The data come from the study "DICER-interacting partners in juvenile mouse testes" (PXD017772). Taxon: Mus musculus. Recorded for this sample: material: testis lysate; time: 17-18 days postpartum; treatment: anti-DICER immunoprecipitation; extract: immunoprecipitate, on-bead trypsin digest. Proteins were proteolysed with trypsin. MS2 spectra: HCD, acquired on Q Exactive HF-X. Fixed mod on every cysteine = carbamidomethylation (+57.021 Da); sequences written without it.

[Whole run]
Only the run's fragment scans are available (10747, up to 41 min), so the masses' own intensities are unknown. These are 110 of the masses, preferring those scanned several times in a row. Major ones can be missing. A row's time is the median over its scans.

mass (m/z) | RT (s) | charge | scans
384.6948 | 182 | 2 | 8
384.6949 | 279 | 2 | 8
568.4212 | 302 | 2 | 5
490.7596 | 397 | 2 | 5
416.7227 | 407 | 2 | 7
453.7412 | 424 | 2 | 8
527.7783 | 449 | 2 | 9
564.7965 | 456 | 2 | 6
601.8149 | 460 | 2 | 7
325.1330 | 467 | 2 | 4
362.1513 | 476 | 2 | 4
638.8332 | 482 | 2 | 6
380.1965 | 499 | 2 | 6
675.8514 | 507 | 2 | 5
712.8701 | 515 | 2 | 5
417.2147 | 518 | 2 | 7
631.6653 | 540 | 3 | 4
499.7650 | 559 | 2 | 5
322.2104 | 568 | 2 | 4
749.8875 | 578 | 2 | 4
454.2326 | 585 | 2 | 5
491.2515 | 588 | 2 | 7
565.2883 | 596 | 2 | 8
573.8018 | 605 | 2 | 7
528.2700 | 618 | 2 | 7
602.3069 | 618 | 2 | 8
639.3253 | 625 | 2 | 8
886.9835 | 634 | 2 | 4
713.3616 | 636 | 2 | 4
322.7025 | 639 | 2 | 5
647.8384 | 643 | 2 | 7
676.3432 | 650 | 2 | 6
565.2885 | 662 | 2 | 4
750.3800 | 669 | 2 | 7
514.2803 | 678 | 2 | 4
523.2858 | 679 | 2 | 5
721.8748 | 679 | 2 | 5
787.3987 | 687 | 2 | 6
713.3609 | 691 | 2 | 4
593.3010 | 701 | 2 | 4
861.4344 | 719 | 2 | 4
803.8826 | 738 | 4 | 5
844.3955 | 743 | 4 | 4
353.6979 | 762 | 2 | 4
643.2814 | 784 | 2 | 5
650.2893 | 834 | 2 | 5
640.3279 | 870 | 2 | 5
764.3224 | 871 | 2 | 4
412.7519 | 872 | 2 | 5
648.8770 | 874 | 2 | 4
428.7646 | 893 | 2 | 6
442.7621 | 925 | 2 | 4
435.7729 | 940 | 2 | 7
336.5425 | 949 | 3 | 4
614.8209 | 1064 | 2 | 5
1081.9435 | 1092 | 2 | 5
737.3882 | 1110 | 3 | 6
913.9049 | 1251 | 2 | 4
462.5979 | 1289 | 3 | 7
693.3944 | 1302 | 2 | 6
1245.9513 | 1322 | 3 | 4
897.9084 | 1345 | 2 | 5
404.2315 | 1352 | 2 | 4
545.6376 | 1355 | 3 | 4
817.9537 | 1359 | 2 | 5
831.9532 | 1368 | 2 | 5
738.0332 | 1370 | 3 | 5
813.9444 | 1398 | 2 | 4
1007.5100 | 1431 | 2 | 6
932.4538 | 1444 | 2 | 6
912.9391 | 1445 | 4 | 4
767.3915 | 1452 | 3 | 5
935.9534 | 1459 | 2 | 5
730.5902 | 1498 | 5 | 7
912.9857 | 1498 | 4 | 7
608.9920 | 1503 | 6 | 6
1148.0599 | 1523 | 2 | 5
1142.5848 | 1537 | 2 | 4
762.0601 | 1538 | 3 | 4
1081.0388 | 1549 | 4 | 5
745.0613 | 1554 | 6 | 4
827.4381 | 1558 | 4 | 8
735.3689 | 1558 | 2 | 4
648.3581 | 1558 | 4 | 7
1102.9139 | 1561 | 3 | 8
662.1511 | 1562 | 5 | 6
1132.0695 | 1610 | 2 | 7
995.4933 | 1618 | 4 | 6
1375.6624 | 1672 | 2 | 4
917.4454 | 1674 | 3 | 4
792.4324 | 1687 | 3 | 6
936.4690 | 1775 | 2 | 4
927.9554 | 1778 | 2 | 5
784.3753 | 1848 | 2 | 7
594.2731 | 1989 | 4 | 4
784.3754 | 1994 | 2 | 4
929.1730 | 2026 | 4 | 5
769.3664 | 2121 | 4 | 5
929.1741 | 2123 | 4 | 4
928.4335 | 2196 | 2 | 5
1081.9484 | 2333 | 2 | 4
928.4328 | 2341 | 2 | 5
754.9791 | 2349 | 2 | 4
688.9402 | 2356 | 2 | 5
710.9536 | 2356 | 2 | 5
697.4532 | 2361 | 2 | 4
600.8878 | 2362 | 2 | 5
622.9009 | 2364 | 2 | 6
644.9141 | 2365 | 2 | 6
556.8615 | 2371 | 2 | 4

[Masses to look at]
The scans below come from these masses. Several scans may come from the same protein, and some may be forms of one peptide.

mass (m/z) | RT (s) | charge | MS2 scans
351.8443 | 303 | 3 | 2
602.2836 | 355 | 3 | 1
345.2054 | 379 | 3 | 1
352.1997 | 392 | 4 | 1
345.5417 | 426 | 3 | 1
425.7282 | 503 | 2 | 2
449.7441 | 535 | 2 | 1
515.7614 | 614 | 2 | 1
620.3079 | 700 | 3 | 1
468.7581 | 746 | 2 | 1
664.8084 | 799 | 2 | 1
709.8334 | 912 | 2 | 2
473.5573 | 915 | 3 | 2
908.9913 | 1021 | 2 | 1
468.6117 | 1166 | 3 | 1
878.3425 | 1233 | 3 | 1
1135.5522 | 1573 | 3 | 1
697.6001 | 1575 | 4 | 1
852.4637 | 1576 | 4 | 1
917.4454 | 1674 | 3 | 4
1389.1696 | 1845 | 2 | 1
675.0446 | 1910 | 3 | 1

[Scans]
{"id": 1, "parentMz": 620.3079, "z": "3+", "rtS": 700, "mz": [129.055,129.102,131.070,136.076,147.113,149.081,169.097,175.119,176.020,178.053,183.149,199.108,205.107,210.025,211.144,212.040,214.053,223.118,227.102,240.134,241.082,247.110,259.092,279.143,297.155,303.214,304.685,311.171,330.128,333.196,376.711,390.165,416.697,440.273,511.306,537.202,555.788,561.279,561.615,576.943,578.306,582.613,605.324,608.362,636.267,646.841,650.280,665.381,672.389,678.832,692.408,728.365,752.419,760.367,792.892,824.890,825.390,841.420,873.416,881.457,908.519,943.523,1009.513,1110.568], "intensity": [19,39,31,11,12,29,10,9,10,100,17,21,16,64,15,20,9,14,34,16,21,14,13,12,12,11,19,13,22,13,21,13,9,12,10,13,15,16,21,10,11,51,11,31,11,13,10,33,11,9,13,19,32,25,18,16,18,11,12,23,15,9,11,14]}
Annotation: y1 +K at 147.11, y2 +R at 303.21, y3 +H at 440.27, y4 +A at 511.31, y5 +P at 608.36, y5^2 at 304.69, y6 +G at 665.38, y6^2 at 333.20, y7 +S at 752.42, y7^2 at 376.71, y8 +E at 881.46, y9 +Q at 1009.51, y10 +T at 1110.57, y10^2 at 555.79, y11^2 +V at 605.32, y12^2 +M(ox) at 678.83, y13^2 +Y at 760.37, y14^2 +E at 824.89, y15^2 +P at 873.42, y15^3 at 582.61, b2 +LP at 211.14, b5 +EYM(ox) at 650.28, y1-H2O at 129.10, y12-CH4SO^2 at 646.84, y13-CH4SO^2 at 728.37, y14-CH4SO^2 at 792.89, y15-CH4SO^2 at 841.42, a2 at 183.15, PEY internal at 390.17, PEYM(ox) internal at 537.20, PEYM(ox)V internal at 636.27, Y immonium at 136.08, y14^2 13C at 825.39
Putative IDs:
1. LPEYM(ox)VTQESGPAHRK (0.99)
From: RISC-loading complex subunit TARBP2 (Tarbp2, P97473)

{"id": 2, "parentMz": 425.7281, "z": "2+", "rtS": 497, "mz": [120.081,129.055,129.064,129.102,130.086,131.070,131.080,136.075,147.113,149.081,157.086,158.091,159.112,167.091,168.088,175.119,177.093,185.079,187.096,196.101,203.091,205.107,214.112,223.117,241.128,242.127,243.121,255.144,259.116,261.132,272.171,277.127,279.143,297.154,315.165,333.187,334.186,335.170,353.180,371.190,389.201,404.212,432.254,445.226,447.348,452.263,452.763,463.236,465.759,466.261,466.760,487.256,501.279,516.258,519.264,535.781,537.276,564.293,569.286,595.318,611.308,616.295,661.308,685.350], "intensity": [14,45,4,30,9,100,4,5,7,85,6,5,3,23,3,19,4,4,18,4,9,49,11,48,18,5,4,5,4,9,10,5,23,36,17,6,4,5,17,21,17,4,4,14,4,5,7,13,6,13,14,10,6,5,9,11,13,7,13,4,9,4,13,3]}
Annotation: -
Putative IDs: unassigned

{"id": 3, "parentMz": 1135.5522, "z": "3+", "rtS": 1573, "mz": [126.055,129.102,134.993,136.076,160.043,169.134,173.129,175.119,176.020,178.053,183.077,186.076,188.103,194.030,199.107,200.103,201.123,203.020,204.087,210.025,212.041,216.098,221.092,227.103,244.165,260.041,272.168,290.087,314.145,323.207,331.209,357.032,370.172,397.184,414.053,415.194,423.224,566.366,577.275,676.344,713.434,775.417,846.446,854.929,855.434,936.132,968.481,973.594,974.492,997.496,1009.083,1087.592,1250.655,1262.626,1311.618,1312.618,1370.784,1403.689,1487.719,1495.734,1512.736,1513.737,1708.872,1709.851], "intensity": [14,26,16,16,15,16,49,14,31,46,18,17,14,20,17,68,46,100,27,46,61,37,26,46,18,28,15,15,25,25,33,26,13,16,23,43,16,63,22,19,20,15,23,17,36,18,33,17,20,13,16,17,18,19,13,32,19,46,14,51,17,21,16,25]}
Annotation: y1 +R at 175.12, y2 +P at 272.17, y5 +SSM at 577.28, y6 +V at 676.34, y7 +V at 775.42, y8 +A at 846.45, y10 +LQ at 1087.59, y11 +Y at 1250.66, y23^2 at 1262.63, y26^2 +PGQ at 1403.69, y28^2 +PS at 1495.73, b2 +AQ at 200.10, b3 +N at 314.15, b4 +T at 415.19, b2-NH3 at 183.08, b4-H2O at 397.18, SPGQ internal at 370.17, Y immonium at 136.08
Putative IDs:
1. AQNTPSPGQAQADSSSLEQEKYLQAVVSSMPR (0.90)
From: Myotubularin-related protein 5 (Sbf1, Q6ZPE2)

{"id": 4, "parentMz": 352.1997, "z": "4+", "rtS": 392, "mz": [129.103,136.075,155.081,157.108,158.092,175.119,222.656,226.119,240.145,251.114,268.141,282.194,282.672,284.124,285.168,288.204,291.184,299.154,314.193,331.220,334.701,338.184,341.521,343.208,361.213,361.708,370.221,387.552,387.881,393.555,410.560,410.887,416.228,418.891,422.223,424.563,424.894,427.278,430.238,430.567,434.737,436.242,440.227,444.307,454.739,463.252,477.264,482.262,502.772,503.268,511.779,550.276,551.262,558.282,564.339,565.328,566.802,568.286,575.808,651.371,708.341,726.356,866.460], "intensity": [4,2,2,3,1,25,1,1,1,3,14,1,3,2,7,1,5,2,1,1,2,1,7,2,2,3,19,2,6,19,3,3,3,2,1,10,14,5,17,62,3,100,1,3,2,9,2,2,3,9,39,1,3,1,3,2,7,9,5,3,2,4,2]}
Annotation: y1 +R at 175.12, y2 +R at 331.22, y3 +L at 444.31, y3^2 at 222.66, y4^2 +H at 291.18, y5^2 +S at 334.70, y6^2 +A at 370.22, y7^2 +E at 434.74, y8^2 +G at 463.25, y9^2 +P at 511.78, y9^3 at 341.52, y10^3 +R at 393.56, y11^3 +Q at 436.24, y1-H2O at 157.11, y1-NH3 at 158.09, y2-NH3 at 314.19, y3-NH3 at 427.28, y4-NH3 at 564.34, y4-NH3^2 at 282.67, y5-NH3 at 651.37, y6-H2O^2 at 361.21, y6-NH3^2 at 361.71, y8-NH3^2 at 454.74, y9-H2O^2 at 502.77, y9-NH3^2 at 503.27, PG internal at 155.08, PGE internal at 284.12, QR internal at 285.17, SHL internal at 338.18, RPGE internal at 440.23
Putative IDs:
1. VQRPGEASHLRR (0.99)
From: Myotubularin-related protein 5 (Sbf1, Q6ZPE2)

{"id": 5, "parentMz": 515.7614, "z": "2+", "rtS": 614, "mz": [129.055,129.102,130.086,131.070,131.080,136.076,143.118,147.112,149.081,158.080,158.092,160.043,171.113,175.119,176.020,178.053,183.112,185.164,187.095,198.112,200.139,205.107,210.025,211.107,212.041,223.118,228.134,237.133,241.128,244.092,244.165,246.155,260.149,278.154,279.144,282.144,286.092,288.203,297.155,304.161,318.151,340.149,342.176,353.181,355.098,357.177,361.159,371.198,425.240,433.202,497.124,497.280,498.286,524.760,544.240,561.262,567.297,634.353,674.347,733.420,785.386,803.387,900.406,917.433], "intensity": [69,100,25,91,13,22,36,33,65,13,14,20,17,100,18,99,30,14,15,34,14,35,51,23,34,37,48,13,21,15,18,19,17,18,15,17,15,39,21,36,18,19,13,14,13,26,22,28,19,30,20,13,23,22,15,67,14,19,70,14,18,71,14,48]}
Annotation: y1 +R at 175.12, y2 +E at 304.16, y3 +E at 433.20, y4 +Q at 561.26, y5 +L at 674.35, y6 +E at 803.39, y7 +N at 917.43, b2 +LN at 228.13, b3 +E at 357.18, y1-NH3 at 158.09, y4-NH3 at 544.24, y6-H2O at 785.39, y7-NH3 at 900.41, b2-NH3 at 211.11, b3-NH3 at 340.15, a2 at 200.14
Putative IDs:
1. LNELQEER (0.99)
From: S phase cyclin A-associated protein in the ER (Scaper, F8VQ70)

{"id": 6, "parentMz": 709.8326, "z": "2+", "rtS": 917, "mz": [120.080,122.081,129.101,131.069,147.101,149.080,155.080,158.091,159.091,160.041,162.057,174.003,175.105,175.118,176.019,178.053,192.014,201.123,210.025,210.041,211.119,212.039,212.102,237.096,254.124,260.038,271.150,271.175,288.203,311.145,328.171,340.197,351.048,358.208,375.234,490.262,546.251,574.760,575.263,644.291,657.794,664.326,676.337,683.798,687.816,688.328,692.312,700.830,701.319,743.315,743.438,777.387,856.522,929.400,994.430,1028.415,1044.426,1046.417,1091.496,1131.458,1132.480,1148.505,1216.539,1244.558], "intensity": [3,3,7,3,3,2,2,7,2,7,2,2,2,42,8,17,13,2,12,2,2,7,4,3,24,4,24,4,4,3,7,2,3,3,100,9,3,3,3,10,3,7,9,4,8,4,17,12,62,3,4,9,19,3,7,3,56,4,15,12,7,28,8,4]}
Annotation: y1 +R at 175.12, y2 +L at 288.20, y3 +S at 375.23, y4 +D at 490.26, y5 +W at 676.34, y6 +T at 777.39, y8 +GC at 994.43, y9 +P at 1091.50, y9^2 at 546.25, y10 +G at 1148.51, y10^2 at 574.76, b2 +NR at 271.15, b3 +G at 328.17, b7 at 743.32, b8 +W at 929.40, b9 +D at 1044.43, b10 +S at 1131.46, b11 +L at 1244.56, y1-NH3 at 158.09, y2-NH3 at 271.18, y3-NH3 at 358.21, y11-NH3^2 at 644.29, b2-NH3 at 254.12, b3-NH3 at 311.15, parent-H2O^2 at 700.83, parent-NH3^2 at 701.32, GP internal at 155.08, SL internal at 201.12, GPG internal at 212.10, W immonium at 159.09, y10^2 13C at 575.26
Putative IDs:
1. NRGPGCTWDSLR (0.99)
From: RISC-loading complex subunit TARBP2 (Tarbp2, P97473)

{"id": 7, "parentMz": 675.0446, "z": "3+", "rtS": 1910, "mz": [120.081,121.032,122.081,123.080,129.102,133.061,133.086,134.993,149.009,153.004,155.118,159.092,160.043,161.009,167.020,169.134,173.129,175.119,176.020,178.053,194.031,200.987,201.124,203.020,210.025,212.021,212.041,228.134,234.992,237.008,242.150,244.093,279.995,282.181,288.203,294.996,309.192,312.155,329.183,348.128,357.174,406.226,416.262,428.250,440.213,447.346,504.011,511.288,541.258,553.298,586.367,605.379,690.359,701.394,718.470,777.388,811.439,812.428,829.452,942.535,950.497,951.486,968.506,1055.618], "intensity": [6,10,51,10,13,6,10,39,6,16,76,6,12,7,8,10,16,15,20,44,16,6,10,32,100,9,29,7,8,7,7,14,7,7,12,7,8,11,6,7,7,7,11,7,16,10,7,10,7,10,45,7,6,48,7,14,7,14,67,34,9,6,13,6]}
Annotation: y1 +R at 175.12, y2 +L at 288.20, y3 +Q at 416.26, y5 +GL at 586.37, y6 +D at 701.39, y7 +Q at 829.45, y8 +L at 942.54, y9 +L at 1055.62, b2 +IS at 201.12, b4 +VQ at 428.25, b9 at 968.51, y7-H2O at 811.44, y7-NH3 at 812.43, y7-H2O^2 at 406.23, b3-H2O at 282.18, b5-H2O at 511.29, b9-H2O at 950.50, b9-NH3 at 951.49, a2 at 173.13, PVD internal at 312.16, VQT internal at 329.18, PVDQ internal at 440.21, PVDQL internal at 553.30
Putative IDs:
1. ISVQTPVDQLLQDGLQLR (0.99)
From: Myotubularin-related protein 5 (Sbf1, Q6ZPE2)

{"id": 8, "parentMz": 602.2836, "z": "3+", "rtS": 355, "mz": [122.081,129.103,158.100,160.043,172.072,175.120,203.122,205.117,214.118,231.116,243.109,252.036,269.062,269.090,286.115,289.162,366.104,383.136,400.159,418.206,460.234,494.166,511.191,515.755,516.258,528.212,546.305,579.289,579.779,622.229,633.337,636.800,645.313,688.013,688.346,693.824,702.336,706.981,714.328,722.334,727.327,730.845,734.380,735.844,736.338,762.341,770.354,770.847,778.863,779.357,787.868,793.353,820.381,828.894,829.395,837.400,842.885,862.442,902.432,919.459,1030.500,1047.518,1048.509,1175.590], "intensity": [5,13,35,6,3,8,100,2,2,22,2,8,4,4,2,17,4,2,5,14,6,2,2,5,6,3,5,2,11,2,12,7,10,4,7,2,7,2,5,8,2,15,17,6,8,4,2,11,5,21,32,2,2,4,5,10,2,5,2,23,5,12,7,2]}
Annotation: y1 +R at 175.12, y2 +N at 289.16, y3 +E at 418.21, y4 +K at 546.31, y5 +S at 633.34, y6 +T at 734.38, y7 +Q at 862.44, y8 +G at 919.46, y8^2 at 460.23, y9 +Q at 1047.52, y11^2 +NQ at 645.31, y12^2 +N at 702.34, y13^2 +G at 730.85, y14^2 +N at 787.87, y15^2 +V at 837.40, b2 +MV at 231.12, y8-NH3 at 902.43, y9-NH3 at 1030.50, y9-NH3^2 at 515.76, y10-H2O^2 at 579.29, y10-NH3^2 at 579.78, y11-NH3^2 at 636.80, y12-NH3^2 at 693.82, y13-NH3^2 at 722.33, y14-H2O^2 at 778.86, y14-NH3^2 at 779.36, y15-NH3^2 at 828.89, a2 at 203.12, NG internal at 172.07, VN internal at 214.12, NQ internal at 243.11, NGN internal at 286.12, NGNN internal at 400.16, y9-NH3^2 13C at 516.26, y15-NH3^2 13C at 829.40
Putative IDs:
1. MVNGNNQQGQTSKENR (0.99)
From: HORMA domain-containing protein 1 (Hormad1, Q9D5T7)

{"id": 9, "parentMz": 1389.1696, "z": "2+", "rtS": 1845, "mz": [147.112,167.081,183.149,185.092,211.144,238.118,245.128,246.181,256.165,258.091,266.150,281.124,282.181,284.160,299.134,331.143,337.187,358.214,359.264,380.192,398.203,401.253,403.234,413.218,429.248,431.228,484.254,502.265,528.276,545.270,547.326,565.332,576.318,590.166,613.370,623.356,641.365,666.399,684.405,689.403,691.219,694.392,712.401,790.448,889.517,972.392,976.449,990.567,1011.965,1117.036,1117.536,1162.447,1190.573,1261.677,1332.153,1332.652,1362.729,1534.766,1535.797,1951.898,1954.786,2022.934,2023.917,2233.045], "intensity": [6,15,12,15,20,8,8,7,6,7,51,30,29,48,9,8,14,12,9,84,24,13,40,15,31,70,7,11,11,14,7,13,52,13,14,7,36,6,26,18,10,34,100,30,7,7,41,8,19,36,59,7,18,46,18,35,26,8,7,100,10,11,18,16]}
Annotation: -
Putative IDs: no confident match

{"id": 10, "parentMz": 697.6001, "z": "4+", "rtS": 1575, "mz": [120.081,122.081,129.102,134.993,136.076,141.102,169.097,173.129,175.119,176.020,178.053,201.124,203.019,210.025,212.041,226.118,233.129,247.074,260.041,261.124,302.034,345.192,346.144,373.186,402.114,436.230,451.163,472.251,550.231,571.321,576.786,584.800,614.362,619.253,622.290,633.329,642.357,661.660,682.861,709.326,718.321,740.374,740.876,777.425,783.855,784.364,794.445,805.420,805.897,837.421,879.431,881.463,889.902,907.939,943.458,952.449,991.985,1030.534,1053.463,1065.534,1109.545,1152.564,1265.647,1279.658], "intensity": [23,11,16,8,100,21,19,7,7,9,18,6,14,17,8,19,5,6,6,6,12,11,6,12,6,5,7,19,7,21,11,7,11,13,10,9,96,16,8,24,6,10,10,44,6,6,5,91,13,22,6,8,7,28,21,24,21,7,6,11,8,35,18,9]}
Annotation: y1 +R at 175.12, y3 +NF at 436.23, y5 +GE at 622.29, y6 +S at 709.33, y7 +K at 837.42, y8 +D at 952.45, y9 +I at 1065.53, y10 +S at 1152.56, y10^2 at 576.79, y11 +I at 1265.65, y11^2 at 633.33, y12^2 +V at 682.86, y13^2 +D at 740.37, y14^2 +M at 805.90, y15^2 +F at 879.43, y16^2 +G at 907.94, y17^2 +A at 943.46, y18^2 +P at 991.99, y18^3 at 661.66, b4 at 472.25, b5 +V at 571.32, b6 +A at 642.36, b7 +Y at 805.42, b10 +PAG at 1030.53, b2-NH3^2 at 120.08, a6 at 614.36, a7 at 777.43, PA-CO internal at 141.10, PA internal at 169.10, IS-CO internal at 173.13, IS internal at 201.12, PAG internal at 226.12, YP-CO internal at 233.13, MD internal at 247.07, YP internal at 261.12, MDV internal at 346.14, RTD internal at 373.19, GFMD internal at 451.16, PAGFMD internal at 619.25, Y immonium at 136.08, y13^2 13C at 740.88
Putative IDs:
1. VRTDVAYPAGFMDVISIDKSGENFR (0.99)
From: a variant or close relative of Small ribosomal subunit protein eS4 (Rps4x, P62702)

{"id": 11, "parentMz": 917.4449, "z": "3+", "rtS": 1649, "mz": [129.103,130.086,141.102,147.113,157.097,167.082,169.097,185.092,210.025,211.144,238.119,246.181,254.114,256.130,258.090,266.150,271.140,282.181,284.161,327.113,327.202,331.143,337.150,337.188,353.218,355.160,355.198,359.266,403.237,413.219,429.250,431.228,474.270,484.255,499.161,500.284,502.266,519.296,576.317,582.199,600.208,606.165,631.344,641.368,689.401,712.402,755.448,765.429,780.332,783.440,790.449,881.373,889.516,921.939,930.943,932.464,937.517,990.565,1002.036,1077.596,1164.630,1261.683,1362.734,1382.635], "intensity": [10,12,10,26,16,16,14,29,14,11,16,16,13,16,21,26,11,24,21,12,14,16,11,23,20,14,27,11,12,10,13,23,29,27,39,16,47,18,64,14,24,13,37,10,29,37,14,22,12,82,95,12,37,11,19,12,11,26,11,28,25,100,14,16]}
Annotation: -
Putative IDs: unknown

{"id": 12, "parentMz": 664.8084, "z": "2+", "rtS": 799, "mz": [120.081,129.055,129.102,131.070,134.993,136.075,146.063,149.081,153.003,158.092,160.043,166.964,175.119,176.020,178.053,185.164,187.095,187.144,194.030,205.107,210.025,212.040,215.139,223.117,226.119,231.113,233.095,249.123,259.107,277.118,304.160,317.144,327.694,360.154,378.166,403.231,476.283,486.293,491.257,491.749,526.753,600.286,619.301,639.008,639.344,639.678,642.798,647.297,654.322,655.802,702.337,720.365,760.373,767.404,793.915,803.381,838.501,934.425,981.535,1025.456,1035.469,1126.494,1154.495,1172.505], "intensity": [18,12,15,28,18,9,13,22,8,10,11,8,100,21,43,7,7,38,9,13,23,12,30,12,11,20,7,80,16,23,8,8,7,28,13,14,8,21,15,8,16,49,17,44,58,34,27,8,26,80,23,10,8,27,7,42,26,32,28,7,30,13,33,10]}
Annotation: y1 +R at 175.12, y2 +E at 304.16, y3 +V at 403.23, y8^2 at 526.75, y9^2 +F at 600.29, b2 +EF at 277.12, b3 +T at 378.17, b8 at 1025.46, b9 +E at 1154.50, y1-NH3 at 158.09, y5-NH3 at 702.34, y6-NH3 at 803.38, y7-NH3 at 934.43, y8-NH3 at 1035.47, b2-H2O at 259.11, b3-H2O at 360.15, a2 at 249.12, parent-H2O^2 at 655.80, TM internal at 233.10, F immonium at 120.08
Putative IDs:
1. EFTMTCRVER (0.99)
From: RISC-loading complex subunit TARBP2 (Tarbp2, P97473)

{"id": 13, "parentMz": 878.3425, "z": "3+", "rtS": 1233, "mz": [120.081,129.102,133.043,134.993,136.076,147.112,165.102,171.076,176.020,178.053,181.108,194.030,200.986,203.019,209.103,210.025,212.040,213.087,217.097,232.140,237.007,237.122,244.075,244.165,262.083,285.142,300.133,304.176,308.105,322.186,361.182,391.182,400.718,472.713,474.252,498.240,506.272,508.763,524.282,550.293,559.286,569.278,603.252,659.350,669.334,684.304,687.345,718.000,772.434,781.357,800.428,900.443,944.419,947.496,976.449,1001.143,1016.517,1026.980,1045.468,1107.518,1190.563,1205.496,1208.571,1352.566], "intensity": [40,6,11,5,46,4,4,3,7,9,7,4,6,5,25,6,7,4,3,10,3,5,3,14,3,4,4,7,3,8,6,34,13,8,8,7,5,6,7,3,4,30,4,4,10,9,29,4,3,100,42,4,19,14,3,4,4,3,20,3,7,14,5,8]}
Annotation: -
Putative IDs: none found

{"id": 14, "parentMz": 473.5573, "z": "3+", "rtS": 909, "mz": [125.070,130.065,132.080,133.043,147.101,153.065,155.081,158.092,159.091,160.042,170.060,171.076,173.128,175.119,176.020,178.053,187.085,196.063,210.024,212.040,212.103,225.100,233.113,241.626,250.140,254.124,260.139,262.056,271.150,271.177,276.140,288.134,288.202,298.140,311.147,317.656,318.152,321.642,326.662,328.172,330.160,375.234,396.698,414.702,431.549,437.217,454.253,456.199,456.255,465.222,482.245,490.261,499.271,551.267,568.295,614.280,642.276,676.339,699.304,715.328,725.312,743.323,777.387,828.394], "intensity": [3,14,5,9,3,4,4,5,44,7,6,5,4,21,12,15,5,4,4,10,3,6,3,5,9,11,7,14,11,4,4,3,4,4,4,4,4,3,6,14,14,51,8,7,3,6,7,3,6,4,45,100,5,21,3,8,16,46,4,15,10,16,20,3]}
Same neutral mass as scan 6, at another charge and at about the same time. The peaks in common include scan 6's b3, b7, y1, y2, y3, y4, y5 and y6.
Annotation: y1 +R at 175.12, y2 +L at 288.20, y3 +S at 375.23, y4 +D at 490.26, y5 +W at 676.34, y6 +T at 777.39, b2 +NR at 271.15, b3 +G at 328.17, b5 +PG at 482.25, b5^2 at 241.63, b6 +C at 642.28, b6^2 at 321.64, b7 +T at 743.32, y1-NH3 at 158.09, y2-NH3 at 271.18, y5-NH3^2 at 330.16, b2-NH3 at 254.12, b3-NH3 at 311.15, b5-NH3 at 465.22, b5-NH3^2 at 233.11, b7-H2O at 725.31, b8-H2O^2 at 456.20, a5 at 454.25, a6 at 614.28, a7 at 715.33, GP internal at 155.08, GPG internal at 212.10, TW-CO internal at 260.14, TW internal at 288.13, C(cam) immonium at 133.04, W immonium at 159.09
Putative IDs:
1. NRGPGCTWDSLR (0.99)
From: RISC-loading complex subunit TARBP2 (Tarbp2, P97473)

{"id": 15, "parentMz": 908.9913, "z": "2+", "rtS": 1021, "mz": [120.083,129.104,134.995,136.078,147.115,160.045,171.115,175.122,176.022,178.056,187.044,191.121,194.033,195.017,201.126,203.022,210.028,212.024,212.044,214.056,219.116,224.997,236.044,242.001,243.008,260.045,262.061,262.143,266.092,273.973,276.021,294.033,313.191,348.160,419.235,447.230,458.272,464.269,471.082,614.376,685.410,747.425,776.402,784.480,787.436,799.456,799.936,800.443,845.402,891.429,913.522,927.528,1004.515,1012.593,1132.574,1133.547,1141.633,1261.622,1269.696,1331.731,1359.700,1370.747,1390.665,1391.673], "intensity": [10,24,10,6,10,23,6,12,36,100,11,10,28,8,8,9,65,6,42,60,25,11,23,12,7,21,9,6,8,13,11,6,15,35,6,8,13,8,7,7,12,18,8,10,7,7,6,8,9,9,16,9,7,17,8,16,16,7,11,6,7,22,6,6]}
Annotation: -
Putative IDs: unknown

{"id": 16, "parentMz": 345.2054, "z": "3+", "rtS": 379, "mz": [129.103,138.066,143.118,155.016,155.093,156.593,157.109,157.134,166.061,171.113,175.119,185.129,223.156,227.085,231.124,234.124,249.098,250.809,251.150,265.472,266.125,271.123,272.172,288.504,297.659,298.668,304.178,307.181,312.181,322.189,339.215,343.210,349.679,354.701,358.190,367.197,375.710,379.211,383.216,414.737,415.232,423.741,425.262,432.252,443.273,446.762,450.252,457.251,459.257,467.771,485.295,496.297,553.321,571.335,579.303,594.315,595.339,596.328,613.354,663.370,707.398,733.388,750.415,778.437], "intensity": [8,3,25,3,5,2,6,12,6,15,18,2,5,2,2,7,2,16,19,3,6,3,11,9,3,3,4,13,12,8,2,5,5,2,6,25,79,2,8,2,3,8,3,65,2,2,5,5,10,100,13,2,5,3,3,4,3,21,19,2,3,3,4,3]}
Annotation: y1 +R at 175.12, y2 +P at 272.17, y4 +GR at 485.30, y5 +Q at 613.35, y5^2 at 307.18, y6 +H at 750.42, y6^2 at 375.71, y6^3 at 250.81, y7^2 +L at 432.25, y7^3 at 288.50, y8^2 +A at 467.77, y8^3 at 312.18, b2 +VA at 171.11, y1-H2O at 157.11, y5-NH3 at 596.33, y5-NH3^2 at 298.67, y6-NH3 at 733.39, y6-NH3^2 at 367.20, y7-NH3^2 at 423.74, y8-NH3^2 at 459.26, a2 at 143.12, AL-CO internal at 157.13, AL internal at 185.13, LH-CO internal at 223.16, LH internal at 251.15, HQ internal at 266.13, ALH internal at 322.19, LHQ internal at 379.21
Putative IDs:
1. VALHQGRPR (0.99)
From: Pre-mRNA-splicing factor SYF1 (Xab2, Q9DCD2)

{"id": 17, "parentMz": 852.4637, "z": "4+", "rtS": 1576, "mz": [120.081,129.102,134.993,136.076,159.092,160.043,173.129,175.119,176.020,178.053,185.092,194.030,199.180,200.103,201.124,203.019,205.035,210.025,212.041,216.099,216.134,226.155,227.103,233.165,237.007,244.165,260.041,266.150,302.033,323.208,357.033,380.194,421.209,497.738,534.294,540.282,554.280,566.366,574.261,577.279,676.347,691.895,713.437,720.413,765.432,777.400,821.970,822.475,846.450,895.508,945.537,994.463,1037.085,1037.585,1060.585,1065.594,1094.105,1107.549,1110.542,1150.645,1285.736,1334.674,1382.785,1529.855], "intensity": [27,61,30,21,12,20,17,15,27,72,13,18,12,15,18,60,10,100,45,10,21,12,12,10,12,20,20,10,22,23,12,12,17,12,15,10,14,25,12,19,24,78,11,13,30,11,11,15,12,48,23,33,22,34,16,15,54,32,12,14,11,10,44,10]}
Annotation: y1 +R at 175.12, y6 at 720.41, y9 +PKD at 1060.59, y11 +PK at 1285.74, y12 +P at 1382.79, y12^2 at 691.90, y13 +F at 1529.86, y13^2 at 765.43, y14^2 +I at 821.97, y15^2 +F at 895.51, y18^2 +PSV at 1037.09, y19^2 +G at 1065.59, y20^2 +G at 1094.11, y21^2 +L at 1150.65, b2 +SK at 216.13, b5 +PTC at 574.26, b9 at 994.46, b9^2 at 497.74, b10 +L at 1107.55, b10^2 at 554.28, b13 +LGG at 1334.67, PPK internal at 323.21, PPPE internal at 421.21, PPPEL internal at 534.29, F immonium at 120.08, y14^2 13C at 822.48, y18^2 13C at 1037.59
Putative IDs:
1. SKPTCPPPELLGGPSVFIFPPKPKDTLMISR (0.99)

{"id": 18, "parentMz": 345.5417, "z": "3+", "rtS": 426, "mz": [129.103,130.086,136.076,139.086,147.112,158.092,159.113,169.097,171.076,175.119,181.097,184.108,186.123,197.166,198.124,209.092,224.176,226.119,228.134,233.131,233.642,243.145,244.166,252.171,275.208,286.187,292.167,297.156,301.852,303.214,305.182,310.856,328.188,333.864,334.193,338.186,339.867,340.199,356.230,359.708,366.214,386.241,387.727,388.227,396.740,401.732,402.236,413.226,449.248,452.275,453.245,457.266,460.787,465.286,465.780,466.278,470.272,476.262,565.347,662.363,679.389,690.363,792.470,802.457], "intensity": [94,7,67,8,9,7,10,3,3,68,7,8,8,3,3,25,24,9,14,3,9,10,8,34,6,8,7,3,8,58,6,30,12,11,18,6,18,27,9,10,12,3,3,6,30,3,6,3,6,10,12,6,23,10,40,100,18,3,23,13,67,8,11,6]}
Annotation: y1 +R at 175.12, y2 +K at 303.21, y3 +Y at 466.28, y3^2 at 233.64, y4 +V at 565.35, y5 +N at 679.39, y5^2 at 340.20, y6 +I at 792.47, y6^2 at 396.74, y7^2 +K at 460.79, b2 +NK at 243.15, b3 +I at 356.23, b4 +N at 470.27, y1-NH3 at 158.09, y2-NH3 at 286.19, y3-NH3 at 449.25, y5-NH3 at 662.36, y6-NH3^2 at 388.23, y7-NH3^2 at 452.28, b2-NH3 at 226.12, b4-NH3 at 453.25, parent-NH3^3 at 339.87, IN internal at 228.13, YK internal at 292.17, Y immonium at 136.08
Putative IDs:
1. NKINVYKR (0.99)
From: Nucleolar protein 16 (Nop16, Q9CPT5)

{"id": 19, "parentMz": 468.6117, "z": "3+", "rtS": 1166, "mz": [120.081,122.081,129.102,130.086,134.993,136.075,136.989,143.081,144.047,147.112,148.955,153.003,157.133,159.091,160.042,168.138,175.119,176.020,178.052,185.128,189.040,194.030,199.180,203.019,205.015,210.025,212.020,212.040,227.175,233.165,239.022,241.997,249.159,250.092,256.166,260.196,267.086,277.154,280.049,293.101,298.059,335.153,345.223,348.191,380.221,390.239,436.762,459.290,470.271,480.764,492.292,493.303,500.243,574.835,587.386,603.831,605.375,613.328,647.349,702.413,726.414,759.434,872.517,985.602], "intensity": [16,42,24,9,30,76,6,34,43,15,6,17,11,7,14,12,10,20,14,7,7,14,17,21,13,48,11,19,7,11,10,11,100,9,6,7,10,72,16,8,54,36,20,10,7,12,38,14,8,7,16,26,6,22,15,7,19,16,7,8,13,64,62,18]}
Annotation: y1 +K at 147.11, y2 +L at 260.20, y4 +AQ at 459.29, y5 +K at 587.39, y7 +GD at 759.43, y7^2 at 380.22, y8 +I at 872.52, y8^2 at 436.76, y9 +I at 985.60, y9^2 at 493.30, y10^2 +Y at 574.84, b2 +AA at 143.08, b3 +L at 256.17, b7 at 702.41, y1-H2O at 129.10, y1-NH3 at 130.09, ALY internal at 348.19, LYI internal at 390.24, Y immonium at 136.08
Putative IDs:
1. AALYIIGDKAQLK (0.99)
From: Myotubularin-related protein 5 (Sbf1, Q6ZPE2)

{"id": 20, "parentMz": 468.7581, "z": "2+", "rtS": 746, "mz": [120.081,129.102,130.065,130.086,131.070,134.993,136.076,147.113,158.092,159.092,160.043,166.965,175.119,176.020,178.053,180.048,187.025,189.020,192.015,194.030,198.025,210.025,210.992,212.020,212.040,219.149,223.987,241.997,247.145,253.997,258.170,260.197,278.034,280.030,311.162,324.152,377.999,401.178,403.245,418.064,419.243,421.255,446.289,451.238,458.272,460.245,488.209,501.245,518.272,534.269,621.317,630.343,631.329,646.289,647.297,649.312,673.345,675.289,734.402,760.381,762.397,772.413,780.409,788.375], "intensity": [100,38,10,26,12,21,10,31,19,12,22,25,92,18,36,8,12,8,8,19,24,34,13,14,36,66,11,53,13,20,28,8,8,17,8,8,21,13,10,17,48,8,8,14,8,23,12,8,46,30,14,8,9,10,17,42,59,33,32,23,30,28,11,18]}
Annotation: y1 +R at 175.12, y3 +MI at 419.24, y4 +D at 534.27, b2 +FV at 247.15, b3 +R at 403.25, b4 +D at 518.27, b5 +M at 649.31, b6 +I at 762.40, y1-NH3 at 158.09, y5-NH3 at 673.35, y6-NH3 at 772.41, b4-NH3 at 501.25, a2 at 219.15, a5 at 621.32, a6 at 734.40, parent-NH3^2 at 460.25, F immonium at 120.08
Putative IDs:
1. FVRDMIR (0.98)
From: Large ribosomal subunit protein eL36 (Rpl36, P47964)

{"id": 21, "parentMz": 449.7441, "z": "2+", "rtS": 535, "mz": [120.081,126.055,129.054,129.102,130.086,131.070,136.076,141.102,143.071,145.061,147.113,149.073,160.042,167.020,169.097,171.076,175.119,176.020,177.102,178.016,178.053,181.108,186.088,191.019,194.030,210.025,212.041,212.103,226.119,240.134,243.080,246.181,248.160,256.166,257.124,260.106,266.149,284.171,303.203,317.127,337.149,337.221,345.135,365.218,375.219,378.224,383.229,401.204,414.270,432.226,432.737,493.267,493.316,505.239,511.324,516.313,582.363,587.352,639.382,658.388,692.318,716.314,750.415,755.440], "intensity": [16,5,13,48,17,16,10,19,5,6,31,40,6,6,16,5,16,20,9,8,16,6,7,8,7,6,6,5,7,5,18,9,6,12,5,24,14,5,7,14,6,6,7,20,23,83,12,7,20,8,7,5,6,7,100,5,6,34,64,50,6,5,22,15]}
Annotation: y1 +K at 147.11, y2 +V at 246.18, y4 +PA at 414.27, y5 +P at 511.32, y5^2 at 256.17, y6 +A at 582.36, y7 +G at 639.38, b2 +MQ at 260.11, b3 +G at 317.13, y1-H2O at 129.10, y1-NH3 at 130.09, y8-NH3 at 750.42, b2-NH3 at 243.08, GAP internal at 226.12, QGA internal at 257.12, APP internal at 266.15, PPAV internal at 365.22
Putative IDs:
1. MQGAPPAVK (0.99)
From: Myotubularin-related protein 5 (Sbf1, Q6ZPE2)

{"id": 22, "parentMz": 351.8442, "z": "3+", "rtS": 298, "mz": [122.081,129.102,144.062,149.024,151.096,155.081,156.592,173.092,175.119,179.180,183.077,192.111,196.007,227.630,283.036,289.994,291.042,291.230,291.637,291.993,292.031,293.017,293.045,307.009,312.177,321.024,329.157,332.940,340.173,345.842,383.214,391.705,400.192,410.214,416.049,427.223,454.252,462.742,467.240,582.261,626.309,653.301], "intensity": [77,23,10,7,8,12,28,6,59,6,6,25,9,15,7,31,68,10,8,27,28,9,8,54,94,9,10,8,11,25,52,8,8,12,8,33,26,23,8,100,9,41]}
Annotation: y1 +R at 175.12, y2 +H at 312.18, y2^2 at 156.59, y3 +A at 383.21, y3^2 at 192.11, y4 +A at 454.25, y4^2 at 227.63, y7^2 +RGD at 391.71, y8^2 +A at 427.22, y9^2 +A at 462.74, b2-H2O at 183.08, b4-H2O at 410.21, b5-H2O at 467.24, b6-H2O at 582.26, b6-H2O^2 at 291.64, b7-H2O at 653.30, a2 at 173.09, parent-H2O^3 at 345.84, RGD internal at 329.16, ARGD internal at 400.19
Putative IDs:
1. EAARGDAAHR (0.99)
From: RISC-loading complex subunit TARBP2 (Tarbp2, P97473)

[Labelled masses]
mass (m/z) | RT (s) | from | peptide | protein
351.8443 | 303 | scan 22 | EAARGDAAHR | Tarbp2
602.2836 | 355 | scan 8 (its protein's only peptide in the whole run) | MVNGNNQQGQTSKENR | Hormad1 (rests on one peptide)
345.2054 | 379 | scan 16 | VALHQGRPR | Xab2
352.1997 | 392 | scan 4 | VQRPGEASHLRR | Sbf1
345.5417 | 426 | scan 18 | NKINVYKR | Nop16
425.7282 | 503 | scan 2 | unlabelled | -
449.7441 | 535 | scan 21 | MQGAPPAVK | Sbf1
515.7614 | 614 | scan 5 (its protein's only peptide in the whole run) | LNELQEER | Scaper (rests on one peptide)
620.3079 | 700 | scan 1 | LPEYM(ox)VTQESGPAHRK | Tarbp2
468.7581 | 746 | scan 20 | FVRDMIR | Rpl36
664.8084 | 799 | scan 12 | EFTMTCRVER | Tarbp2
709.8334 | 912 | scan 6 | NRGPGCTWDSLR | Tarbp2
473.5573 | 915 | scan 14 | NRGPGCTWDSLR | Tarbp2
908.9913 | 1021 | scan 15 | unlabelled | -
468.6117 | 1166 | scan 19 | AALYIIGDKAQLK | Sbf1
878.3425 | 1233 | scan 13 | unlabelled | -
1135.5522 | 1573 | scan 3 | AQNTPSPGQAQADSSSLEQEKYLQAVVSSMPR | Sbf1
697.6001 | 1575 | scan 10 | VRTDVAYPAGFMDVISIDKSGENFR | a variant or close relative of Rps4x
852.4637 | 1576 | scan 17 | SKPTCPPPELLGGPSVFIFPPKPKDTLMISR | -
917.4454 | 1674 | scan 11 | unlabelled | -
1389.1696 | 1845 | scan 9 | unlabelled | -
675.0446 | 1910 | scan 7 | ISVQTPVDQLLQDGLQLR | Sbf1

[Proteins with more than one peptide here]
- Scans 1, 6, 12, 14 and 22: 4 peptides of RISC-loading complex subunit TARBP2 (Tarbp2, P97473). These scans cover residues 174-199, 257-268 and 344-353 of its 365 residues.
- Scans 3, 4, 7, 19 and 21: 5 peptides of Myotubularin-related protein 5 (Sbf1, Q6ZPE2). These scans cover residues 489-500, 524-532, 967-984, 1223-1254 and 1324-1336 of its 1867 residues.